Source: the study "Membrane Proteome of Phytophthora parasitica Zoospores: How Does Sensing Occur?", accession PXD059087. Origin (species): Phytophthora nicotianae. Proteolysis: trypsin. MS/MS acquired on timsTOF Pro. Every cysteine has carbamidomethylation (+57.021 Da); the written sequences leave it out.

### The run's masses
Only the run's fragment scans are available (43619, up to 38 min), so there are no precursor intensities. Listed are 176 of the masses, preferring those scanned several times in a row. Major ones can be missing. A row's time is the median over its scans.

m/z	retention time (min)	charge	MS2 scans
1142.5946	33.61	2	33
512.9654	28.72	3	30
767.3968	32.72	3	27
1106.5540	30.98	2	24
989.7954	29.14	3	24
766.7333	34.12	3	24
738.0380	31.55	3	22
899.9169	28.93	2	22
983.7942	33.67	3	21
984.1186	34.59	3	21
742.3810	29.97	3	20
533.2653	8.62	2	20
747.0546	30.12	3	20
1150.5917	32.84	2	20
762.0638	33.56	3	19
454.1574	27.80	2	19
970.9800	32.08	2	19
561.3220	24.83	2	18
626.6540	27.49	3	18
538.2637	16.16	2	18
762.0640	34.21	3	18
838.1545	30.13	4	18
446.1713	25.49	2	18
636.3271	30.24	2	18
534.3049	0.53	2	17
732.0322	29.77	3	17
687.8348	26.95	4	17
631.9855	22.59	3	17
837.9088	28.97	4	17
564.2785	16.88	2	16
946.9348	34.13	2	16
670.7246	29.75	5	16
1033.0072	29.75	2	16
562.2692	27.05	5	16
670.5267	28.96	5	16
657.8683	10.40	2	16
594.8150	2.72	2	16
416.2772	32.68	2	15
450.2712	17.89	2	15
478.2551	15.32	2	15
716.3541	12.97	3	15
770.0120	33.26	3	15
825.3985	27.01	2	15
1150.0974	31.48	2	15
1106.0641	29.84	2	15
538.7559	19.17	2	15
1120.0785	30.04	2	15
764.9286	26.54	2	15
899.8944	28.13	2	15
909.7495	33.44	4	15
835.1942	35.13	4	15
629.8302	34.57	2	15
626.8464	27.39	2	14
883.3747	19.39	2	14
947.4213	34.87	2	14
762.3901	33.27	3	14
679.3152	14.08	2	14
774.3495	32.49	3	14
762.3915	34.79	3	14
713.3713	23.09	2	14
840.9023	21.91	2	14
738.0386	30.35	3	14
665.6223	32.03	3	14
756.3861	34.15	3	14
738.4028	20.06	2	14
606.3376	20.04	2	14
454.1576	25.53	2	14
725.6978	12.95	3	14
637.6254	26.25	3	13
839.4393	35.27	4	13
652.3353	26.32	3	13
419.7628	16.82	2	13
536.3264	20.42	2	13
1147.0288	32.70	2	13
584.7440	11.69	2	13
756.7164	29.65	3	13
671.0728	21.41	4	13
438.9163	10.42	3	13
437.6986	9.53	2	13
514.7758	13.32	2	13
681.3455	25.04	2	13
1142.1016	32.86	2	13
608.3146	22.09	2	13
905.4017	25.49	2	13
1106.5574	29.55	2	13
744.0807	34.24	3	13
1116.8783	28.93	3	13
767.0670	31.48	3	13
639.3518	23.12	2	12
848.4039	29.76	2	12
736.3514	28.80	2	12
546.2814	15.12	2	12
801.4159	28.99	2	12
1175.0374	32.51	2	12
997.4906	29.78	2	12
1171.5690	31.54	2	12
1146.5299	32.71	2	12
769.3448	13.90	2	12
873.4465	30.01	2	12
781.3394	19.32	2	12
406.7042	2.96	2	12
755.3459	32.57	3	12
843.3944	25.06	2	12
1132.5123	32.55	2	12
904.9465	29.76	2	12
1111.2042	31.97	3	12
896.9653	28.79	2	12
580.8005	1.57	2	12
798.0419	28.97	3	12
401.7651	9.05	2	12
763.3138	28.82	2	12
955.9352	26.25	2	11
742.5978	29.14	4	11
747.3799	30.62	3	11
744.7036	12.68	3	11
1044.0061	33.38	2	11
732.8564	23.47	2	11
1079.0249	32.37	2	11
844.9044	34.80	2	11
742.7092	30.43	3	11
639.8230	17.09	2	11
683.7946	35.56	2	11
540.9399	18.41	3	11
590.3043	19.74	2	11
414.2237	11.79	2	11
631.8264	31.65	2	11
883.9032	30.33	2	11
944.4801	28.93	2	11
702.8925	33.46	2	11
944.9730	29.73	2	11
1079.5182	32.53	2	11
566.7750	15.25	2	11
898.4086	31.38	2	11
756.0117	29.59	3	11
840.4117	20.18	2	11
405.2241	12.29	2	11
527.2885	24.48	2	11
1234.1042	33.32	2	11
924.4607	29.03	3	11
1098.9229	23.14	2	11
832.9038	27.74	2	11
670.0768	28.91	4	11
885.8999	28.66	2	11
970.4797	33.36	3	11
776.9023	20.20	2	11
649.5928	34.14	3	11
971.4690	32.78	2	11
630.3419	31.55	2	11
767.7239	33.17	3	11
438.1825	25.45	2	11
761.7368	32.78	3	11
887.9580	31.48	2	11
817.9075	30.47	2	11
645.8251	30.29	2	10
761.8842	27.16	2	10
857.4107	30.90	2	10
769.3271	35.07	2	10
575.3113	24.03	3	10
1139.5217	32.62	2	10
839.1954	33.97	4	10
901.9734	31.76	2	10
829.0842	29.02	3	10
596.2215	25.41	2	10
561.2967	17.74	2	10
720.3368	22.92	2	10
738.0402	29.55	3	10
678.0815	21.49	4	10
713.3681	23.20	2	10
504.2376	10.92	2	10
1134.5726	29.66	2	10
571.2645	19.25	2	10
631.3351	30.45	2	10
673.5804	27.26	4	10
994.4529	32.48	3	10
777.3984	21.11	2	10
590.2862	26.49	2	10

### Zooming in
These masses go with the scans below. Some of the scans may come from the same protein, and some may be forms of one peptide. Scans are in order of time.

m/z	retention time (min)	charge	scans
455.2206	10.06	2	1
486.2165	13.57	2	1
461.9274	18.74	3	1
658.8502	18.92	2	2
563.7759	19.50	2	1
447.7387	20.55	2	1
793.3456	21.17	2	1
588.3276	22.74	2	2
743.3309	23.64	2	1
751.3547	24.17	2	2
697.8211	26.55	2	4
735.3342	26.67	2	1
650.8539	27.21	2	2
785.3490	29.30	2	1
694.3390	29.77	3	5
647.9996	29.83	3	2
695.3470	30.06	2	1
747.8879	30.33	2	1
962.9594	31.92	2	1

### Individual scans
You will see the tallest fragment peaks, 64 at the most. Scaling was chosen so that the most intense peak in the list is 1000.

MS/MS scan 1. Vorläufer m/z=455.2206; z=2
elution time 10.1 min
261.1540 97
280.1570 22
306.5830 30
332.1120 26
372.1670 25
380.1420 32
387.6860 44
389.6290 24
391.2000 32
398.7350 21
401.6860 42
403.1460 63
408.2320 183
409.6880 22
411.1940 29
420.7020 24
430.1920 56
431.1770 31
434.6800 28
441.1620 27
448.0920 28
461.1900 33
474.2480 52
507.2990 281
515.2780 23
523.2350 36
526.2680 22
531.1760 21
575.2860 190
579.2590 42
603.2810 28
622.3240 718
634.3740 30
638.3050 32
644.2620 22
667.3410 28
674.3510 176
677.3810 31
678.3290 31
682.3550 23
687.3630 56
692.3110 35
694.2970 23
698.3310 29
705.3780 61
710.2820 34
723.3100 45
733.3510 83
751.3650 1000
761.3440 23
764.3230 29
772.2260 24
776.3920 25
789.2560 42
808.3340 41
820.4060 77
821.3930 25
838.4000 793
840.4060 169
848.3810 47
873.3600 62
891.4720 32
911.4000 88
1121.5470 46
Fragment annotation: 261.1540 y(2), 332.1120 int SED, 391.2000 y(3)-NH3, 403.1460 b(4), 408.2320 y(3), 411.1940 y(7)-NH3^2+, 431.1770 int SEDV, 507.2990 y(4), 622.3240 y(5), 733.3510 y(6)-H2O, 751.3650 y(6), 838.4000 y(7)
Likeliest peptide: ASEDVFNK 99%

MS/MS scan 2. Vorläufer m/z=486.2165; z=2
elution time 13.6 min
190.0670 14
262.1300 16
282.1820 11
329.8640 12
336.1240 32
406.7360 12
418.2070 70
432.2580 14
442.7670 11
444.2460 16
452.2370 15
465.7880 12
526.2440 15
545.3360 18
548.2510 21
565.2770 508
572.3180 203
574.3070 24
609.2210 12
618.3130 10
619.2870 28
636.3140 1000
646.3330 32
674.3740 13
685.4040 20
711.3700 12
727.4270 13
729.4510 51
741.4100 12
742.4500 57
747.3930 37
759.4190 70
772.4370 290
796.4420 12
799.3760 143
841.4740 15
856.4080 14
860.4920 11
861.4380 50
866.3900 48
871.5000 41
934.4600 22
Fragment annotation: 336.1240 b(3), 418.2070 y(3), 548.2510 y(4)-NH3, 565.2770 y(4), 619.2870 y(5)-NH3, 636.3140 y(5), 799.3760 y(6), 856.4080 y(7)
Likeliest peptide: DGYAFNER 99%
Likely interfering peptide: VVSLPATQR (2+, m/z 485.79): 572.3180 y(5), 685.4040 y(6), 772.4370 y(7), 871.5000 y(8)

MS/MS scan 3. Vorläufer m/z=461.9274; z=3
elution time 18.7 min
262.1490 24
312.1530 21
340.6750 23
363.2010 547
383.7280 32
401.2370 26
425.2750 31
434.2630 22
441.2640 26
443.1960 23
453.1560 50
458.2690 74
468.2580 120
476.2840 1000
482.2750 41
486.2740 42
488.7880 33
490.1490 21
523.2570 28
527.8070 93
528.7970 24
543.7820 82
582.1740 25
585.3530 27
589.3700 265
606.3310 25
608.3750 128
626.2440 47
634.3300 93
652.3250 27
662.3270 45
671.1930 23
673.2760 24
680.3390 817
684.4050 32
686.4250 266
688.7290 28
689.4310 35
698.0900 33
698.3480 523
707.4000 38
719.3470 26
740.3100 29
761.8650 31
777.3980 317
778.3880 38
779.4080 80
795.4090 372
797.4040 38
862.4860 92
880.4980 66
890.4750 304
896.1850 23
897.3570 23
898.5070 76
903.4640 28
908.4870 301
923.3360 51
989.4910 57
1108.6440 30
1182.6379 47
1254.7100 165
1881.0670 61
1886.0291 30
Fragment annotation: 262.1490 y(2), 312.1530 b(3)-H2O, 340.6750 b(6)-H2O^2+, 363.2010 y(3), 401.2370 y(7)^2+, 425.2750 int PLIT, 458.2690 y(4)-H2O, 468.2580 b(4)-H2O, 476.2840 y(4), 482.2750 int LRPD, 486.2740 b(4), 527.8070 y(9)^2+, 589.3700 y(5), 680.3390 b(6)-H2O, 686.4250 y(6), 698.3480 b(6), 777.3980 b(7)-H2O, 778.3880 b(7)-NH3, 795.4090 b(7), 880.4980 y(8)-H2O, 890.4750 b(8)-H2O, 898.5070 y(8), 908.4870 b(8), 1254.7100 y(11)
Likeliest peptide: ESLRPDPLITSR 99%

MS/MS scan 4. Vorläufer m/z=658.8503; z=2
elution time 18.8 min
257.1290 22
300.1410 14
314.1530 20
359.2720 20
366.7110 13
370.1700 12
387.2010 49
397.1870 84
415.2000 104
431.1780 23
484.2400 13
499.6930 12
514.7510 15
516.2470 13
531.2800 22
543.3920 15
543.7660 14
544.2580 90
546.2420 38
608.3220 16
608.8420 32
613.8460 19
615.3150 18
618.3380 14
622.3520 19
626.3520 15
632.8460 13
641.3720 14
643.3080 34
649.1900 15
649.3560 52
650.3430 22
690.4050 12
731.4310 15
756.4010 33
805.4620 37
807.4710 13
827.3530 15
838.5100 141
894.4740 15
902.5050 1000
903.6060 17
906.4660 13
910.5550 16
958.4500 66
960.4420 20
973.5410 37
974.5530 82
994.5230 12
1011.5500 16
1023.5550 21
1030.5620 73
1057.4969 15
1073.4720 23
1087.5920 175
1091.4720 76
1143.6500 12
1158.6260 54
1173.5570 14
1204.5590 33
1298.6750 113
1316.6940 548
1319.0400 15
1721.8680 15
Fragment annotation: 359.2720 y(3), 387.2010 a(6), 397.1870 b(6)-H2O, 415.2000 b(6), 543.3920 y(5), 608.3220 y(13)^2+, 650.3430 parent-NH3^2+, 805.4620 y(7), 827.3530 b(10)-H2O, 838.5100 y(8)-CH4SO, 902.5050 y(8), 958.4500 b(11), 973.5410 y(9), 1030.5620 y(10), 1057.4969 b(12), 1087.5920 y(11), 1158.6260 y(12), 1316.6940 parent
Likeliest peptide: TGAGGAPDM[Oxidation]AIVIK 99%

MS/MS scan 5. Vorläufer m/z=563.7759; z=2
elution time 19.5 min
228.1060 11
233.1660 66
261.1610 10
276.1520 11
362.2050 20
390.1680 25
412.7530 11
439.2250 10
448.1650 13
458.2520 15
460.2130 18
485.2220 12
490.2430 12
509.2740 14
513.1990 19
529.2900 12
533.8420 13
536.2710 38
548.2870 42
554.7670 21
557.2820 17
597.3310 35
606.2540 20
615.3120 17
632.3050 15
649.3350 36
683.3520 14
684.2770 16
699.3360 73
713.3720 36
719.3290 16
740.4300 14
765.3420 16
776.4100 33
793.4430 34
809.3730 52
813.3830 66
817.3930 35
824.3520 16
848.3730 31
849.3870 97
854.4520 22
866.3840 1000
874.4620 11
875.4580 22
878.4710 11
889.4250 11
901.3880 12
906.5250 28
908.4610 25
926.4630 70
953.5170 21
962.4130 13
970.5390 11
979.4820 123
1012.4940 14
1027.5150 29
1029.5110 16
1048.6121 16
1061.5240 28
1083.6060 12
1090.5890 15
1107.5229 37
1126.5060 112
Fragment annotation: 233.1660 a(2), 261.1610 b(2), 362.2050 y(3), 448.1650 int CTW, 460.2130 b(4)-H2O, 490.2430 y(8)^2+, 548.2870 y(4), 554.7670 parent-H2O^2+, 632.3050 y(5)-NH3, 649.3350 y(5), 765.3420 b(6), 809.3730 y(6), 848.3730 b(7)-H2O, 866.3840 b(7), 962.4130 b(8)-H2O, 979.4820 y(8)
Likeliest peptide: FIGCTWTNK 99%

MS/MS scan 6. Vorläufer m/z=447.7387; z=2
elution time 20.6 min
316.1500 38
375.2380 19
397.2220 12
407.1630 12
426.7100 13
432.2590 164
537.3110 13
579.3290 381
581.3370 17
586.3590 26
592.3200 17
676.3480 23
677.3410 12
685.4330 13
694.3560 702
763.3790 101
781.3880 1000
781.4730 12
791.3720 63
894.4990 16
Fragment annotation: 316.1500 b(3), 375.2380 y(3), 432.2590 y(4), 579.3290 y(5), 676.3480 y(6)-H2O, 694.3560 y(6), 763.3790 y(7)-H2O, 781.3880 y(7)
Likeliest peptide: LSDFGLSR 65%; alternatively LSDFGISR 35%

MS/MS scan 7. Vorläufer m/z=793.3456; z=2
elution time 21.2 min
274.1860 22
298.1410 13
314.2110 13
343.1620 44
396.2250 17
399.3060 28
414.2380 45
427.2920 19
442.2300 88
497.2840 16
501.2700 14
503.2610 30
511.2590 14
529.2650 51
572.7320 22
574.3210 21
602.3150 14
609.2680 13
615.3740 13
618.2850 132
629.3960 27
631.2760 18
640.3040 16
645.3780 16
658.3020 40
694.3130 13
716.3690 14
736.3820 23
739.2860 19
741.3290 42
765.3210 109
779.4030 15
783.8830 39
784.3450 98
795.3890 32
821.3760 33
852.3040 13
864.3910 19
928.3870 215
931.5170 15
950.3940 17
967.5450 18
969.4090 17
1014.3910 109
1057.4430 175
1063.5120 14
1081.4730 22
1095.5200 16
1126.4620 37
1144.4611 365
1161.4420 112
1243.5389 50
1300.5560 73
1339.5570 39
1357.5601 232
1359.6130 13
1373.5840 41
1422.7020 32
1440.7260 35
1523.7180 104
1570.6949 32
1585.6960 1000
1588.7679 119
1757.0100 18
Fragment annotation: 274.1860 y(2), 343.1620 b(4), 414.2380 a(5), 442.2300 b(5), 501.2700 a(6), 503.2610 y(5), 511.2590 b(6)-H2O, 529.2650 b(6), 572.7320 y(10)^2+, 618.2850 y(6), 640.3040 b(7)-H2O, 658.3020 b(7), 765.3210 y(7), 784.3450 parent-H2O^2+, 821.3760 b(8), 864.3910 y(8)-CH4SO, 928.3870 y(8), 950.3940 b(9)-H2O, 1057.4430 y(9), 1126.4620 y(10)-H2O, 1144.4611 y(10), 1243.5389 y(11), 1300.5560 y(12), 1339.5570 y(13)-H2O, 1357.5601 y(13)
Likeliest peptide: DLGGVSEYM[Oxidation]DGGDVR 99%

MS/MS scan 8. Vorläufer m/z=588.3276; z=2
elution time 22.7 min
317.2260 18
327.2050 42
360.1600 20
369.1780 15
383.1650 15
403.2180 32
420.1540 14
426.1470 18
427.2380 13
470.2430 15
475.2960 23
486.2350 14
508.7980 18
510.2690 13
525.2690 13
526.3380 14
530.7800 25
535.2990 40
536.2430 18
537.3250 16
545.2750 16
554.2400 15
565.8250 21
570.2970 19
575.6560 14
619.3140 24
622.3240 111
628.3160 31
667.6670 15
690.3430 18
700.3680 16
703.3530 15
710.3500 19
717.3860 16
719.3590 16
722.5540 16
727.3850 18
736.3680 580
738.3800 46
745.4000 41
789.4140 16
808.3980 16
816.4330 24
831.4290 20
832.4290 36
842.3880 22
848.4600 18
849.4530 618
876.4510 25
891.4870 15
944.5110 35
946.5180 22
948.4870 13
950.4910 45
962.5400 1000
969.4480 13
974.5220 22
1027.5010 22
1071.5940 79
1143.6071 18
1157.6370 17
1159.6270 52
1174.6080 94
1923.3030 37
Fragment annotation: 327.2050 b(3), 420.1540 int NSSM, 535.2990 y(5), 622.3240 y(6), 736.3680 y(7), 832.4290 y(8)-NH3, 849.4530 y(8), 962.5400 y(9)
Likeliest peptide: NVLLNSSMVAK 99%

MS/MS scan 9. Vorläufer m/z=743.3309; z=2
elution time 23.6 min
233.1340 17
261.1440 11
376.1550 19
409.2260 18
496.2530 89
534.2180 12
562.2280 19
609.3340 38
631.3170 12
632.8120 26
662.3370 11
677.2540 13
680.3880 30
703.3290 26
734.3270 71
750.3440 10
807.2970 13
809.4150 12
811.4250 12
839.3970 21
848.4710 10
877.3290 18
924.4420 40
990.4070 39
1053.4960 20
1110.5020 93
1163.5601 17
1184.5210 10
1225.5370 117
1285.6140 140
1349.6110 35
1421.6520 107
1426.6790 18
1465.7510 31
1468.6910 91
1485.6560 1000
Fragment annotation: 233.1340 a(2), 376.1550 b(3), 409.2260 y(3), 496.2530 y(4), 562.2280 b(5), 609.3340 y(5), 677.2540 b(6), 734.3270 parent-H2O^2+, 809.4150 y(7), 877.3290 b(8), 924.4420 y(8), 990.4070 b(9), 1053.4960 y(9), 1110.5020 y(10), 1225.5370 y(11), 1485.6560 parent
Likeliest peptide: M[Oxidation]IDGEDEAISFSR 99%

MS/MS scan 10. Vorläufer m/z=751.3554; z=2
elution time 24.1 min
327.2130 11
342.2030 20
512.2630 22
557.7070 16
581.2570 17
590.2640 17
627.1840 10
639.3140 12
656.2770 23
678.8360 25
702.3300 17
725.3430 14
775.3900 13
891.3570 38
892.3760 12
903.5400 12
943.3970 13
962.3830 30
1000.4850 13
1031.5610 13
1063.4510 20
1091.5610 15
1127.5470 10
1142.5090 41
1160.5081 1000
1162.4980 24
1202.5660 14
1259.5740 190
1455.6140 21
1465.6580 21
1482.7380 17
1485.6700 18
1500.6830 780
Fragment annotation: 342.2030 b(3), 891.3570 y(7), 1063.4510 y(9), 1142.5090 y(10)-H2O, 1160.5081 y(10), 1259.5740 y(11)
Likeliest peptide: EIVPTAYM[Oxidation]YAN[Deamidated]GR 65%

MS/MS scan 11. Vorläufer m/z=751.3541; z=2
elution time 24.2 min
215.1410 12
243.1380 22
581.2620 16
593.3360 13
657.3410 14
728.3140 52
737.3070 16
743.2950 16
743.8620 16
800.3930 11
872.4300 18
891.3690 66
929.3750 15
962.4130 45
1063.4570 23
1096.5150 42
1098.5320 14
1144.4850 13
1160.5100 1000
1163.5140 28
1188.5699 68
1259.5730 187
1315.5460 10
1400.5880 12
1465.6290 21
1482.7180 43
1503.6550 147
Fragment annotation: 215.1410 a(2), 243.1380 b(2), 581.2620 y(5), 593.3360 b(6)-H2O, 728.3140 y(6), 891.3690 y(7), 962.4130 y(8), 1063.4570 y(9), 1096.5150 y(10)-CH4SO, 1160.5100 y(10), 1259.5730 y(11)
Likeliest peptide: EIVPTAYM[Oxidation]YAN[Deamidated]GR 90%

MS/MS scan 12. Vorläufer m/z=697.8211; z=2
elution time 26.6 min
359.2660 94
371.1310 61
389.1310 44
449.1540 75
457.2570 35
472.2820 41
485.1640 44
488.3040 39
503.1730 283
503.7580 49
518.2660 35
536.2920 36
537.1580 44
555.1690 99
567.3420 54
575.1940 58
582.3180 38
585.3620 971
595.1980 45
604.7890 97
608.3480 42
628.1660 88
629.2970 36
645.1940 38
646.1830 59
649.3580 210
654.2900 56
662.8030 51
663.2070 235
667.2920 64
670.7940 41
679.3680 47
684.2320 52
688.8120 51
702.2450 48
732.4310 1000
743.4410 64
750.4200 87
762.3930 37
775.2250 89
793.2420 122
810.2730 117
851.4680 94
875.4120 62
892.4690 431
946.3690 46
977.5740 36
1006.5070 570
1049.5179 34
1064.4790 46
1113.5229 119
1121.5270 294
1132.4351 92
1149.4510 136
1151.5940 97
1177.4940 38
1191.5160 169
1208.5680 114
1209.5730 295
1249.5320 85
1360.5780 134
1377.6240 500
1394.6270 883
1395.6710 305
Fragment annotation: 359.2660 y(3), 389.1310 b(4), 485.1640 b(5)-H2O, 488.3040 y(4), 503.1730 b(5), 503.7580 y(8)^2+, 567.3420 y(5)-H2O, 585.3620 y(5), 604.7890 y(10)^2+, 645.1940 b(6)-H2O, 646.1830 b(6)-NH3, 663.2070 b(6), 688.8120 parent-H2O^2+, 732.4310 y(6), 793.2420 b(7)-NH3, 810.2730 b(7), 892.4690 y(7), 1006.5070 y(8), 1121.5270 y(9), 1132.4351 b(10)-NH3, 1149.4510 b(10), 1208.5680 y(10), 1394.6270 parent
Likeliest peptide: ADSDNCFPELVK 99%

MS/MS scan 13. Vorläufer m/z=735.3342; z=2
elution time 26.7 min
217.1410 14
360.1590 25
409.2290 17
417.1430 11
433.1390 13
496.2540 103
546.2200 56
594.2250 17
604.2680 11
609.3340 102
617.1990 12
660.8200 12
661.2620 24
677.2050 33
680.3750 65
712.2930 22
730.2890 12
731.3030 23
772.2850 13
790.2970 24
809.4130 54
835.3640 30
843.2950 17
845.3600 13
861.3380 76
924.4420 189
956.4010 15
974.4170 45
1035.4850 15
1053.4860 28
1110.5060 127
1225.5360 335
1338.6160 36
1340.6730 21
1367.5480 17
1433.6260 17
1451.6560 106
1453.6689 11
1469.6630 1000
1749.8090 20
Compared with scan 9, the neutral mass is about 15.99 Da lighter. Recurring here: that scan's y(4), y(5), y(7), y(8), y(9), y(10) and y(11). Shifted by that mass: that scan's b(3) to 360.1590, b(8) to 861.3380, b(9) to 974.4170.
Fragment annotation: 217.1410 a(2), 360.1590 b(3), 496.2540 y(4), 546.2200 b(5), 604.2680 y(11)-H2O^2+, 609.3340 y(5), 680.3750 y(6), 772.2850 b(7)-H2O, 790.2970 b(7), 809.4130 y(7), 861.3380 b(8), 924.4420 y(8), 956.4010 b(9)-H2O, 974.4170 b(9), 1035.4850 y(9)-H2O, 1053.4860 y(9), 1110.5060 y(10), 1225.5360 y(11), 1338.6160 y(12), 1469.6630 parent
Likeliest peptide: MIDGEDEAISFSR 99%

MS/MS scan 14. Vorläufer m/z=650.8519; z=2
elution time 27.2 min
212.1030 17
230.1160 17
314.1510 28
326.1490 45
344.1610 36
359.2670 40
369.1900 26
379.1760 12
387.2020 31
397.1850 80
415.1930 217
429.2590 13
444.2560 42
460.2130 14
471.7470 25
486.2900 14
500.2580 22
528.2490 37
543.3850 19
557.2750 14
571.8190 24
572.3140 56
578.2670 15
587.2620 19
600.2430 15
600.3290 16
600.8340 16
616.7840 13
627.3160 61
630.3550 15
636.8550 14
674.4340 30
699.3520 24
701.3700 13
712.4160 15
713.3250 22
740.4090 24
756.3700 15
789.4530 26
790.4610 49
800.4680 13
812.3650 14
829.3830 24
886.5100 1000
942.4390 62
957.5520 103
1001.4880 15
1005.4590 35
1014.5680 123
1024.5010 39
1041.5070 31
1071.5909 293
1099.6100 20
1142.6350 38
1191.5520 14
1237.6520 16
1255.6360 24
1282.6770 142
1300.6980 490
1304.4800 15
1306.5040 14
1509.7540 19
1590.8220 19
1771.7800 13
Compared with scan 4, this peptide measures about 16.00 Da lighter. Shared peaks include scan 4's b(6), y(3) and y(5). Shifted by that mass: that scan's b(11) to 942.4390, b(12) to 1041.5070, y(7) to 789.4530, y(8) to 886.5100, y(9) to 957.5520.
Fragment annotation: 212.1030 b(3)-H2O, 230.1160 b(3), 326.1490 b(5)-H2O, 344.1610 b(5), 359.2670 y(3), 387.2020 a(6), 397.1850 b(6)-H2O, 415.1930 b(6), 528.2490 int PDMAI, 543.3850 y(5), 571.8190 y(12)^2+, 600.3290 y(13)^2+, 600.8340 y(13)^2+ isotope, 627.3160 int PDMAIV, 674.4340 y(6), 789.4530 y(7), 886.5100 y(8), 942.4390 b(11), 957.5520 y(9), 1014.5680 y(10), 1041.5070 b(12), 1071.5909 y(11), 1142.6350 y(12), 1300.6980 parent
Likeliest peptide: TGAGGAPDMAIVIK 99%

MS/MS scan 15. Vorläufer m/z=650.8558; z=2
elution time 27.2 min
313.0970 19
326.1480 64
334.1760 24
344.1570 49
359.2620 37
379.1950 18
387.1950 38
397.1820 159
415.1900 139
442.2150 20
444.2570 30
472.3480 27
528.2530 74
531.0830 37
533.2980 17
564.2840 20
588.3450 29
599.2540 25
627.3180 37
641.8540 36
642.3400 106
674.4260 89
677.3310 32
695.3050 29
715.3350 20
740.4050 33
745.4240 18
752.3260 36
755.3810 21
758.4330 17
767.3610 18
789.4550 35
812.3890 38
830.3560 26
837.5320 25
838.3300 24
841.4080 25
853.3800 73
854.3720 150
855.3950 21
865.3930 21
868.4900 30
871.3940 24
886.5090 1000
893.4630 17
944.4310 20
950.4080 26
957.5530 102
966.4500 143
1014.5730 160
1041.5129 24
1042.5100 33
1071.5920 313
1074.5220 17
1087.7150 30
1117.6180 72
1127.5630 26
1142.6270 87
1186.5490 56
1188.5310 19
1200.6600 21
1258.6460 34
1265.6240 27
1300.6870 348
Same precursor as scan 14 and at about the same time. Shared peaks include that scan's y(3), y(6), y(7), y(8), y(9), y(10), y(11) and y(12).
Fragment annotation: 326.1480 b(5)-H2O, 344.1570 b(5), 359.2620 y(3), 397.1820 b(6)-H2O, 415.1900 b(6), 472.3480 y(4), 528.2530 int PDMAI, 627.3180 int PDMAIV, 641.8540 parent-H2O^2+, 642.3400 parent-NH3^2+, 674.4260 y(6), 789.4550 y(7), 868.4900 y(8)-H2O, 886.5090 y(8), 957.5530 y(9), 1014.5730 y(10), 1041.5129 b(12), 1071.5920 y(11), 1142.6270 y(12), 1300.6870 parent
Likeliest peptide: TGAGGAPDMAIVIK 99%

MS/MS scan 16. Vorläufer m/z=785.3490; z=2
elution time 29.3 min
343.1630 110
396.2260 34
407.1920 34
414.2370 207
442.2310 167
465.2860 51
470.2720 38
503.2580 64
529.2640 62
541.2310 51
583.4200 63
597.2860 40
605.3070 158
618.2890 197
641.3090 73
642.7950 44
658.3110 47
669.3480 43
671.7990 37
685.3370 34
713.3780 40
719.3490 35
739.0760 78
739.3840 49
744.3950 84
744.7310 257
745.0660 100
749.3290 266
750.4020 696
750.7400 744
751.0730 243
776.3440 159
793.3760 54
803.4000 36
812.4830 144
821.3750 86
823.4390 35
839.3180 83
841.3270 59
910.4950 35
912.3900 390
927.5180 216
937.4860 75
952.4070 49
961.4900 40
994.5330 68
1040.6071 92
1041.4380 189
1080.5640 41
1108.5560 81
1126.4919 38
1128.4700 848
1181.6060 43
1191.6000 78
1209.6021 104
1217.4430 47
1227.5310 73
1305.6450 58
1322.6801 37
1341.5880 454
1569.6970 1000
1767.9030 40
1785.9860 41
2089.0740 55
Relative to scan 7, this peptide measures about 15.99 Da lighter. Shared peaks include that scan's b(4), b(5), b(6), b(7), b(8), y(5) and y(6). Shifted by that mass: that scan's y(7) to 749.3290, y(8) to 912.3900, y(9) to 1041.4380, y(10) to 1128.4700, y(11) to 1227.5310.
Fragment annotation: 343.1630 b(4), 414.2370 a(5), 442.2310 b(5), 503.2580 y(5), 529.2640 b(6), 618.2890 y(6), 642.7950 y(12)^2+, 658.3110 b(7), 749.3290 y(7), 776.3440 parent-H2O^2+, 793.3760 a(8), 821.3750 b(8), 912.3900 y(8), 952.4070 b(9), 1041.4380 y(9), 1128.4700 y(10), 1227.5310 y(11), 1341.5880 y(13), 1569.6970 parent
Likeliest peptide: DLGGVSEYMDGGDVR 99%

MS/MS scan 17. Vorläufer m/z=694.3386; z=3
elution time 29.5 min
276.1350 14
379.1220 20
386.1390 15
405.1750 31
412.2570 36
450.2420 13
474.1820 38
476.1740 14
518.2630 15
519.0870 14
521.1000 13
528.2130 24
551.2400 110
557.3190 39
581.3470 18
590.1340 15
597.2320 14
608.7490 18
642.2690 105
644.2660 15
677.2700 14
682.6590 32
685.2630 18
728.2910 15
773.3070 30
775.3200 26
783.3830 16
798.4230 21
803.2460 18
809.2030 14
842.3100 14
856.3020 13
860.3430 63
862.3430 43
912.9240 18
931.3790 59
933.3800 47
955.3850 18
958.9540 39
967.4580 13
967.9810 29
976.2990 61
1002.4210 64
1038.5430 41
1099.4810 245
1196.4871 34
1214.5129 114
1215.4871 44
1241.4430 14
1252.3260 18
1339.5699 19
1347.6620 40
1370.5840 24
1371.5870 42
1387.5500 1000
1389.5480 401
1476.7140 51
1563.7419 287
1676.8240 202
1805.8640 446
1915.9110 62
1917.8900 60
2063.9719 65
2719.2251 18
Fragment annotation: 276.1350 b(2), 405.1750 b(3), 450.2420 y(7)^2+, 518.2630 b(4), 557.3190 y(4), 958.9540 y(16)-NH3^2+, 967.4580 y(16)^2+, 1347.6620 y(11), 1476.7140 y(12), 1563.7419 y(13), 1676.8240 y(14), 1805.8640 y(15), 1915.9110 y(16)-H2O
Likeliest peptide: FQEISEAYDVLNDPERR 99%

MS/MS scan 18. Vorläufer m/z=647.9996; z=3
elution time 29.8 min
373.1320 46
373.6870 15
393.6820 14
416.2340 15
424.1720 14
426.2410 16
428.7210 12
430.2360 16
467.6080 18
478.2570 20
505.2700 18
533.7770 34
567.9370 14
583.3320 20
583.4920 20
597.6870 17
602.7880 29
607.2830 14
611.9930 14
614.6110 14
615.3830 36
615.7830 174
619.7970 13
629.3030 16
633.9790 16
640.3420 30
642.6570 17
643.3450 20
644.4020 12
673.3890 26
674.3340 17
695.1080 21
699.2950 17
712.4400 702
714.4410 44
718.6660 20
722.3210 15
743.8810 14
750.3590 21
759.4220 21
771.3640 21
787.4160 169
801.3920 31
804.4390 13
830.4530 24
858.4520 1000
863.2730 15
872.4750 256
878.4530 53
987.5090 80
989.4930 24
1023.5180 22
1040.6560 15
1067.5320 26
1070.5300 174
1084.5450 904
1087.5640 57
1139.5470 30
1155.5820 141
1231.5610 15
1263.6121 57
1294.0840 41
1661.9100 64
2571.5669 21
Fragment annotation: 478.2570 b(9)^2+, 533.7770 y(9)-H2O^2+, 607.2830 b(11)-NH3^2+, 615.3830 y(5), 615.7830 b(11)^2+, 640.3420 b(6), 712.4400 y(6), 743.8810 y(13)^2+, 759.4220 a(7), 771.3640 b(14)^2+, 787.4160 b(7), 830.4530 a(8), 858.4520 b(8), 872.4750 y(7), 878.4530 y(15)^2+, 987.5090 y(8), 1067.5320 y(9)-NH3, 1070.5300 b(10), 1084.5450 y(9), 1155.5820 y(10)
Likeliest peptide: GELRPSFAPDCPDVILR 99%

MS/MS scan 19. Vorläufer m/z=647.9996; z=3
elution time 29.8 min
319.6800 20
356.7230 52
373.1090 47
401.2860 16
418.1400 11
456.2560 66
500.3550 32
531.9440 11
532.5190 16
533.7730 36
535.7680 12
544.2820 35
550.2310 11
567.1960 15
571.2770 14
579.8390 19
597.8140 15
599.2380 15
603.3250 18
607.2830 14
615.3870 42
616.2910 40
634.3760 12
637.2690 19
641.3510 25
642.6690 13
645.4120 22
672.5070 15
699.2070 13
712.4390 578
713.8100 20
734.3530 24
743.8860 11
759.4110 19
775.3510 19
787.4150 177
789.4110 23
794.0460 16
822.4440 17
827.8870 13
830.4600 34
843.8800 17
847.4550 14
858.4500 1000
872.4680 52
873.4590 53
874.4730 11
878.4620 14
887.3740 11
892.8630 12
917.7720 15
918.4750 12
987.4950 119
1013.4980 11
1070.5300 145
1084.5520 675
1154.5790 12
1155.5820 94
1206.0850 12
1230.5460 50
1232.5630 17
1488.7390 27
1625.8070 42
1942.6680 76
Same precursor as scan 18 and at about the same time. The peaks in common include scan 18's y(5), y(6), y(7), y(8), y(9), y(10), y(13)^2+ and y(15)^2+.
Fragment annotation: 356.7230 y(6)^2+, 401.2860 y(3), 456.2560 b(4), 500.3550 y(4), 533.7730 y(9)-H2O^2+, 535.7680 b(10)^2+, 615.3870 y(5), 712.4390 y(6), 743.8860 y(13)^2+, 787.4150 b(7), 827.8870 b(15)^2+, 858.4500 b(8), 872.4680 y(7), 878.4620 y(15)^2+, 987.4950 y(8), 1070.5300 b(10), 1084.5520 y(9), 1155.5820 y(10), 1230.5460 b(11), 1625.8070 y(14)-NH3
Likeliest peptide: GELRPSFAPDCPDVILR 99%

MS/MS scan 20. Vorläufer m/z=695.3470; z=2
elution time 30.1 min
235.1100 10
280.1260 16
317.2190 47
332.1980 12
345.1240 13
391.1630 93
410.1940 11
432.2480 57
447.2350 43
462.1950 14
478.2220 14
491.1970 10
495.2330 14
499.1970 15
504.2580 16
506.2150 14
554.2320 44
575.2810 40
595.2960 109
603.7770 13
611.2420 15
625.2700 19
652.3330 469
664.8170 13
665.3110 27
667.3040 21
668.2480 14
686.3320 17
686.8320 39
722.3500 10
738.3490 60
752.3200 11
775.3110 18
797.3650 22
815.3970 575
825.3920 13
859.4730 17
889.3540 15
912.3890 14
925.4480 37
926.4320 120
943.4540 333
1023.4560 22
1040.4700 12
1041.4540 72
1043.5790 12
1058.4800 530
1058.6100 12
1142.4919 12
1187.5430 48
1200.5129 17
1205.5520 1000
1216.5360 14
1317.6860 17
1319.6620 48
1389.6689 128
Fragment annotation: 317.2190 y(3), 332.1980 b(3), 391.1630 int FDQ, 432.2480 y(4), 575.2810 b(5), 652.3330 y(6), 686.3320 parent-H2O^2+, 686.8320 parent-NH3^2+, 738.3490 b(6), 815.3970 y(7), 925.4480 y(8)-H2O, 926.4320 y(8)-NH3, 943.4540 y(8), 1040.4700 y(9)-H2O, 1041.4540 y(9)-NH3, 1058.4800 y(9), 1187.5430 y(10)-H2O, 1205.5520 y(10), 1389.6689 parent
Likeliest peptide: AIFDQYGYDGLK 90%

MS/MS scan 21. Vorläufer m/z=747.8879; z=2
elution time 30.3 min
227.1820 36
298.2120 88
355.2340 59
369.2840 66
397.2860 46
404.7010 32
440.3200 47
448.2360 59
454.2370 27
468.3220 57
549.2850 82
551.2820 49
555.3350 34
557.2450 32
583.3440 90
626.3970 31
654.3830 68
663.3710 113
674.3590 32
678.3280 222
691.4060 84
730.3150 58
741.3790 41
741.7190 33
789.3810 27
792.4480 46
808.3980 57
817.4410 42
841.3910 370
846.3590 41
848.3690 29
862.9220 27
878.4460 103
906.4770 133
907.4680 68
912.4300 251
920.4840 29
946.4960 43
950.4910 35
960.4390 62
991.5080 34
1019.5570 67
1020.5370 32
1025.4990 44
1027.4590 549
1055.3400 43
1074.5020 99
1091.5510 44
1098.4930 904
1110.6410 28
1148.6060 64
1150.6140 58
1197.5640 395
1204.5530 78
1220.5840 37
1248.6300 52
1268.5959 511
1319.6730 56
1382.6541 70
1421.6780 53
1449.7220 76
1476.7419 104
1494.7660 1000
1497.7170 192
Fragment annotation: 298.2120 b(3), 355.2340 int LAVA, 397.2860 b(4), 448.2360 y(3), 468.3220 b(5), 549.2850 y(4), 583.3440 b(6), 654.3830 b(7), 678.3280 y(5), 817.4410 b(8), 841.3910 y(6), 912.4300 y(7), 946.4960 b(9), 1027.4590 y(8), 1098.4930 y(9), 1197.5640 y(10), 1268.5959 y(11), 1494.7660 parent
Likeliest peptide: LLAVADAYETCLR 99%

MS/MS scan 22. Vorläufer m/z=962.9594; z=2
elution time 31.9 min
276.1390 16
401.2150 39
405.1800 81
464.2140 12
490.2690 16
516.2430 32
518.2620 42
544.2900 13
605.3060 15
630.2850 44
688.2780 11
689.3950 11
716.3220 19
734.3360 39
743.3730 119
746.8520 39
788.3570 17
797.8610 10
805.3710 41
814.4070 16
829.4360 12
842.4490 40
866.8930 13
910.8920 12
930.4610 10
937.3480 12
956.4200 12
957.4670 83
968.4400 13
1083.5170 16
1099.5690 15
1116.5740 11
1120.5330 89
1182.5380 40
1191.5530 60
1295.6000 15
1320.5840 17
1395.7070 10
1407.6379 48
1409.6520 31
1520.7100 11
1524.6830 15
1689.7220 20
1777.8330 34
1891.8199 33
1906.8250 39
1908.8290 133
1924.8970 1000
Relative to scan 17, this peptide measures about 156.09 Da lighter. Recurring here: that scan's b(2), b(3) and b(4). Shifted by that mass: that scan's y(11) to 1191.5530 (y(10) here), y(13) to 1407.6379 (y(12) here), y(14) to 1520.7100 (y(13) here).
Fragment annotation: 276.1390 b(2), 401.2150 y(3), 405.1800 b(3), 490.2690 a(4), 516.2430 y(4), 518.2620 b(4), 630.2850 y(5), 716.3220 b(6)-H2O, 734.3360 b(6), 743.3730 y(6), 788.3570 b(7)-NH3, 805.3710 b(7), 842.4490 y(7), 957.4670 y(8), 968.4400 b(8), 1120.5330 y(9), 1182.5380 b(10), 1191.5530 y(10), 1295.6000 b(11), 1320.5840 y(11), 1407.6379 y(12), 1409.6520 b(12), 1520.7100 y(13), 1524.6830 b(13), 1777.8330 y(15), 1924.8970 parent
Likeliest peptide: FQEISEAYDVLNDPER 99%

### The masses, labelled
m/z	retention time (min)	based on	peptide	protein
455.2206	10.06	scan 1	ASEDVFNK	DnaJ heat shock protein (A0A0W8C9E9)
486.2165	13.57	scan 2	DGYAFNER	DnaJ heat shock protein (A0A0W8C9E9)
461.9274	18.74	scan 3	ESLRPDPLITSR	B box-type domain-containing protein (W2FX88)
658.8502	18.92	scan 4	TGAGGAPDM[Oxidation]AIVIK	Serine/threonine-protein kinase drkC (A0A0W8C7H9)
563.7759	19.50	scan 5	FIGCTWTNK	Serine/threonine-protein kinase drkC (A0A0W8C7H9)
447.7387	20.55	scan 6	LSDFGLSR (I or L uncertain)	Serine/threonine-protein kinase drkC (A0A0W8C7H9)
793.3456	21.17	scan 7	DLGGVSEYM[Oxidation]DGGDVR	Serine/threonine-protein kinase drkC (A0A0W8C7H9)
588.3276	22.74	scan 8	NVLLNSSMVAK	Serine/threonine-protein kinase drkC (A0A0W8C7H9)
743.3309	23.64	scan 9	M[Oxidation]IDGEDEAISFSR	Serine/threonine-protein kinase drkC (A0A0W8C7H9)
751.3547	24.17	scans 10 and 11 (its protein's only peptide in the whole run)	EIVPTAYM[Oxidation]YAN[Deamidated]GR	Zinc/iron permease (W2K3I8) (rests on one peptide)
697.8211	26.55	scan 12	ADSDNCFPELVK	Serine/threonine-protein kinase drkC (A0A0W8C7H9)
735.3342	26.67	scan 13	MIDGEDEAISFSR	Serine/threonine-protein kinase drkC (A0A0W8C7H9)
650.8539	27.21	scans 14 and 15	TGAGGAPDMAIVIK	Serine/threonine-protein kinase drkC (A0A0W8C7H9)
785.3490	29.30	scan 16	DLGGVSEYMDGGDVR	Serine/threonine-protein kinase drkC (A0A0W8C7H9)
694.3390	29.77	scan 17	FQEISEAYDVLNDPERR	DnaJ heat shock protein (A0A0W8C9E9)
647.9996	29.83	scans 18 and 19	GELRPSFAPDCPDVILR	Serine/threonine-protein kinase drkC (A0A0W8C7H9)
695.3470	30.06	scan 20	AIFDQYGYDGLK	DnaJ heat shock protein (A0A0W8C9E9)
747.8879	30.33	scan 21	LLAVADAYETCLR	B box-type domain-containing protein (W2FX88)
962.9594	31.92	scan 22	FQEISEAYDVLNDPER	DnaJ heat shock protein (A0A0W8C9E9)

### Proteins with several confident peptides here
- Scans 1, 2, 17, 20 and 22: 5 peptides of DnaJ heat shock protein (AM587_10010741, A0A0W8C9E9). These scans cover residues 45-73 and 85-100 of its 307 residues.
- Scans 3 and 21: 2 peptides of B box-type domain-containing protein (L915_18684, W2FX88). These scans cover residues 455-479 of its 786 residues.
- Scans 4, 5, 6, 7, 8, 9, 12, 13, 14, 15, 16, 18 and 19: 8 peptides of Serine/threonine-protein kinase drkC (AM587_10014057, A0A0W8C7H9). These scans cover residues 70-81, 118-130, 146-154, 156-170, 216-234, 292-305 and 309-325 of its 359 residues.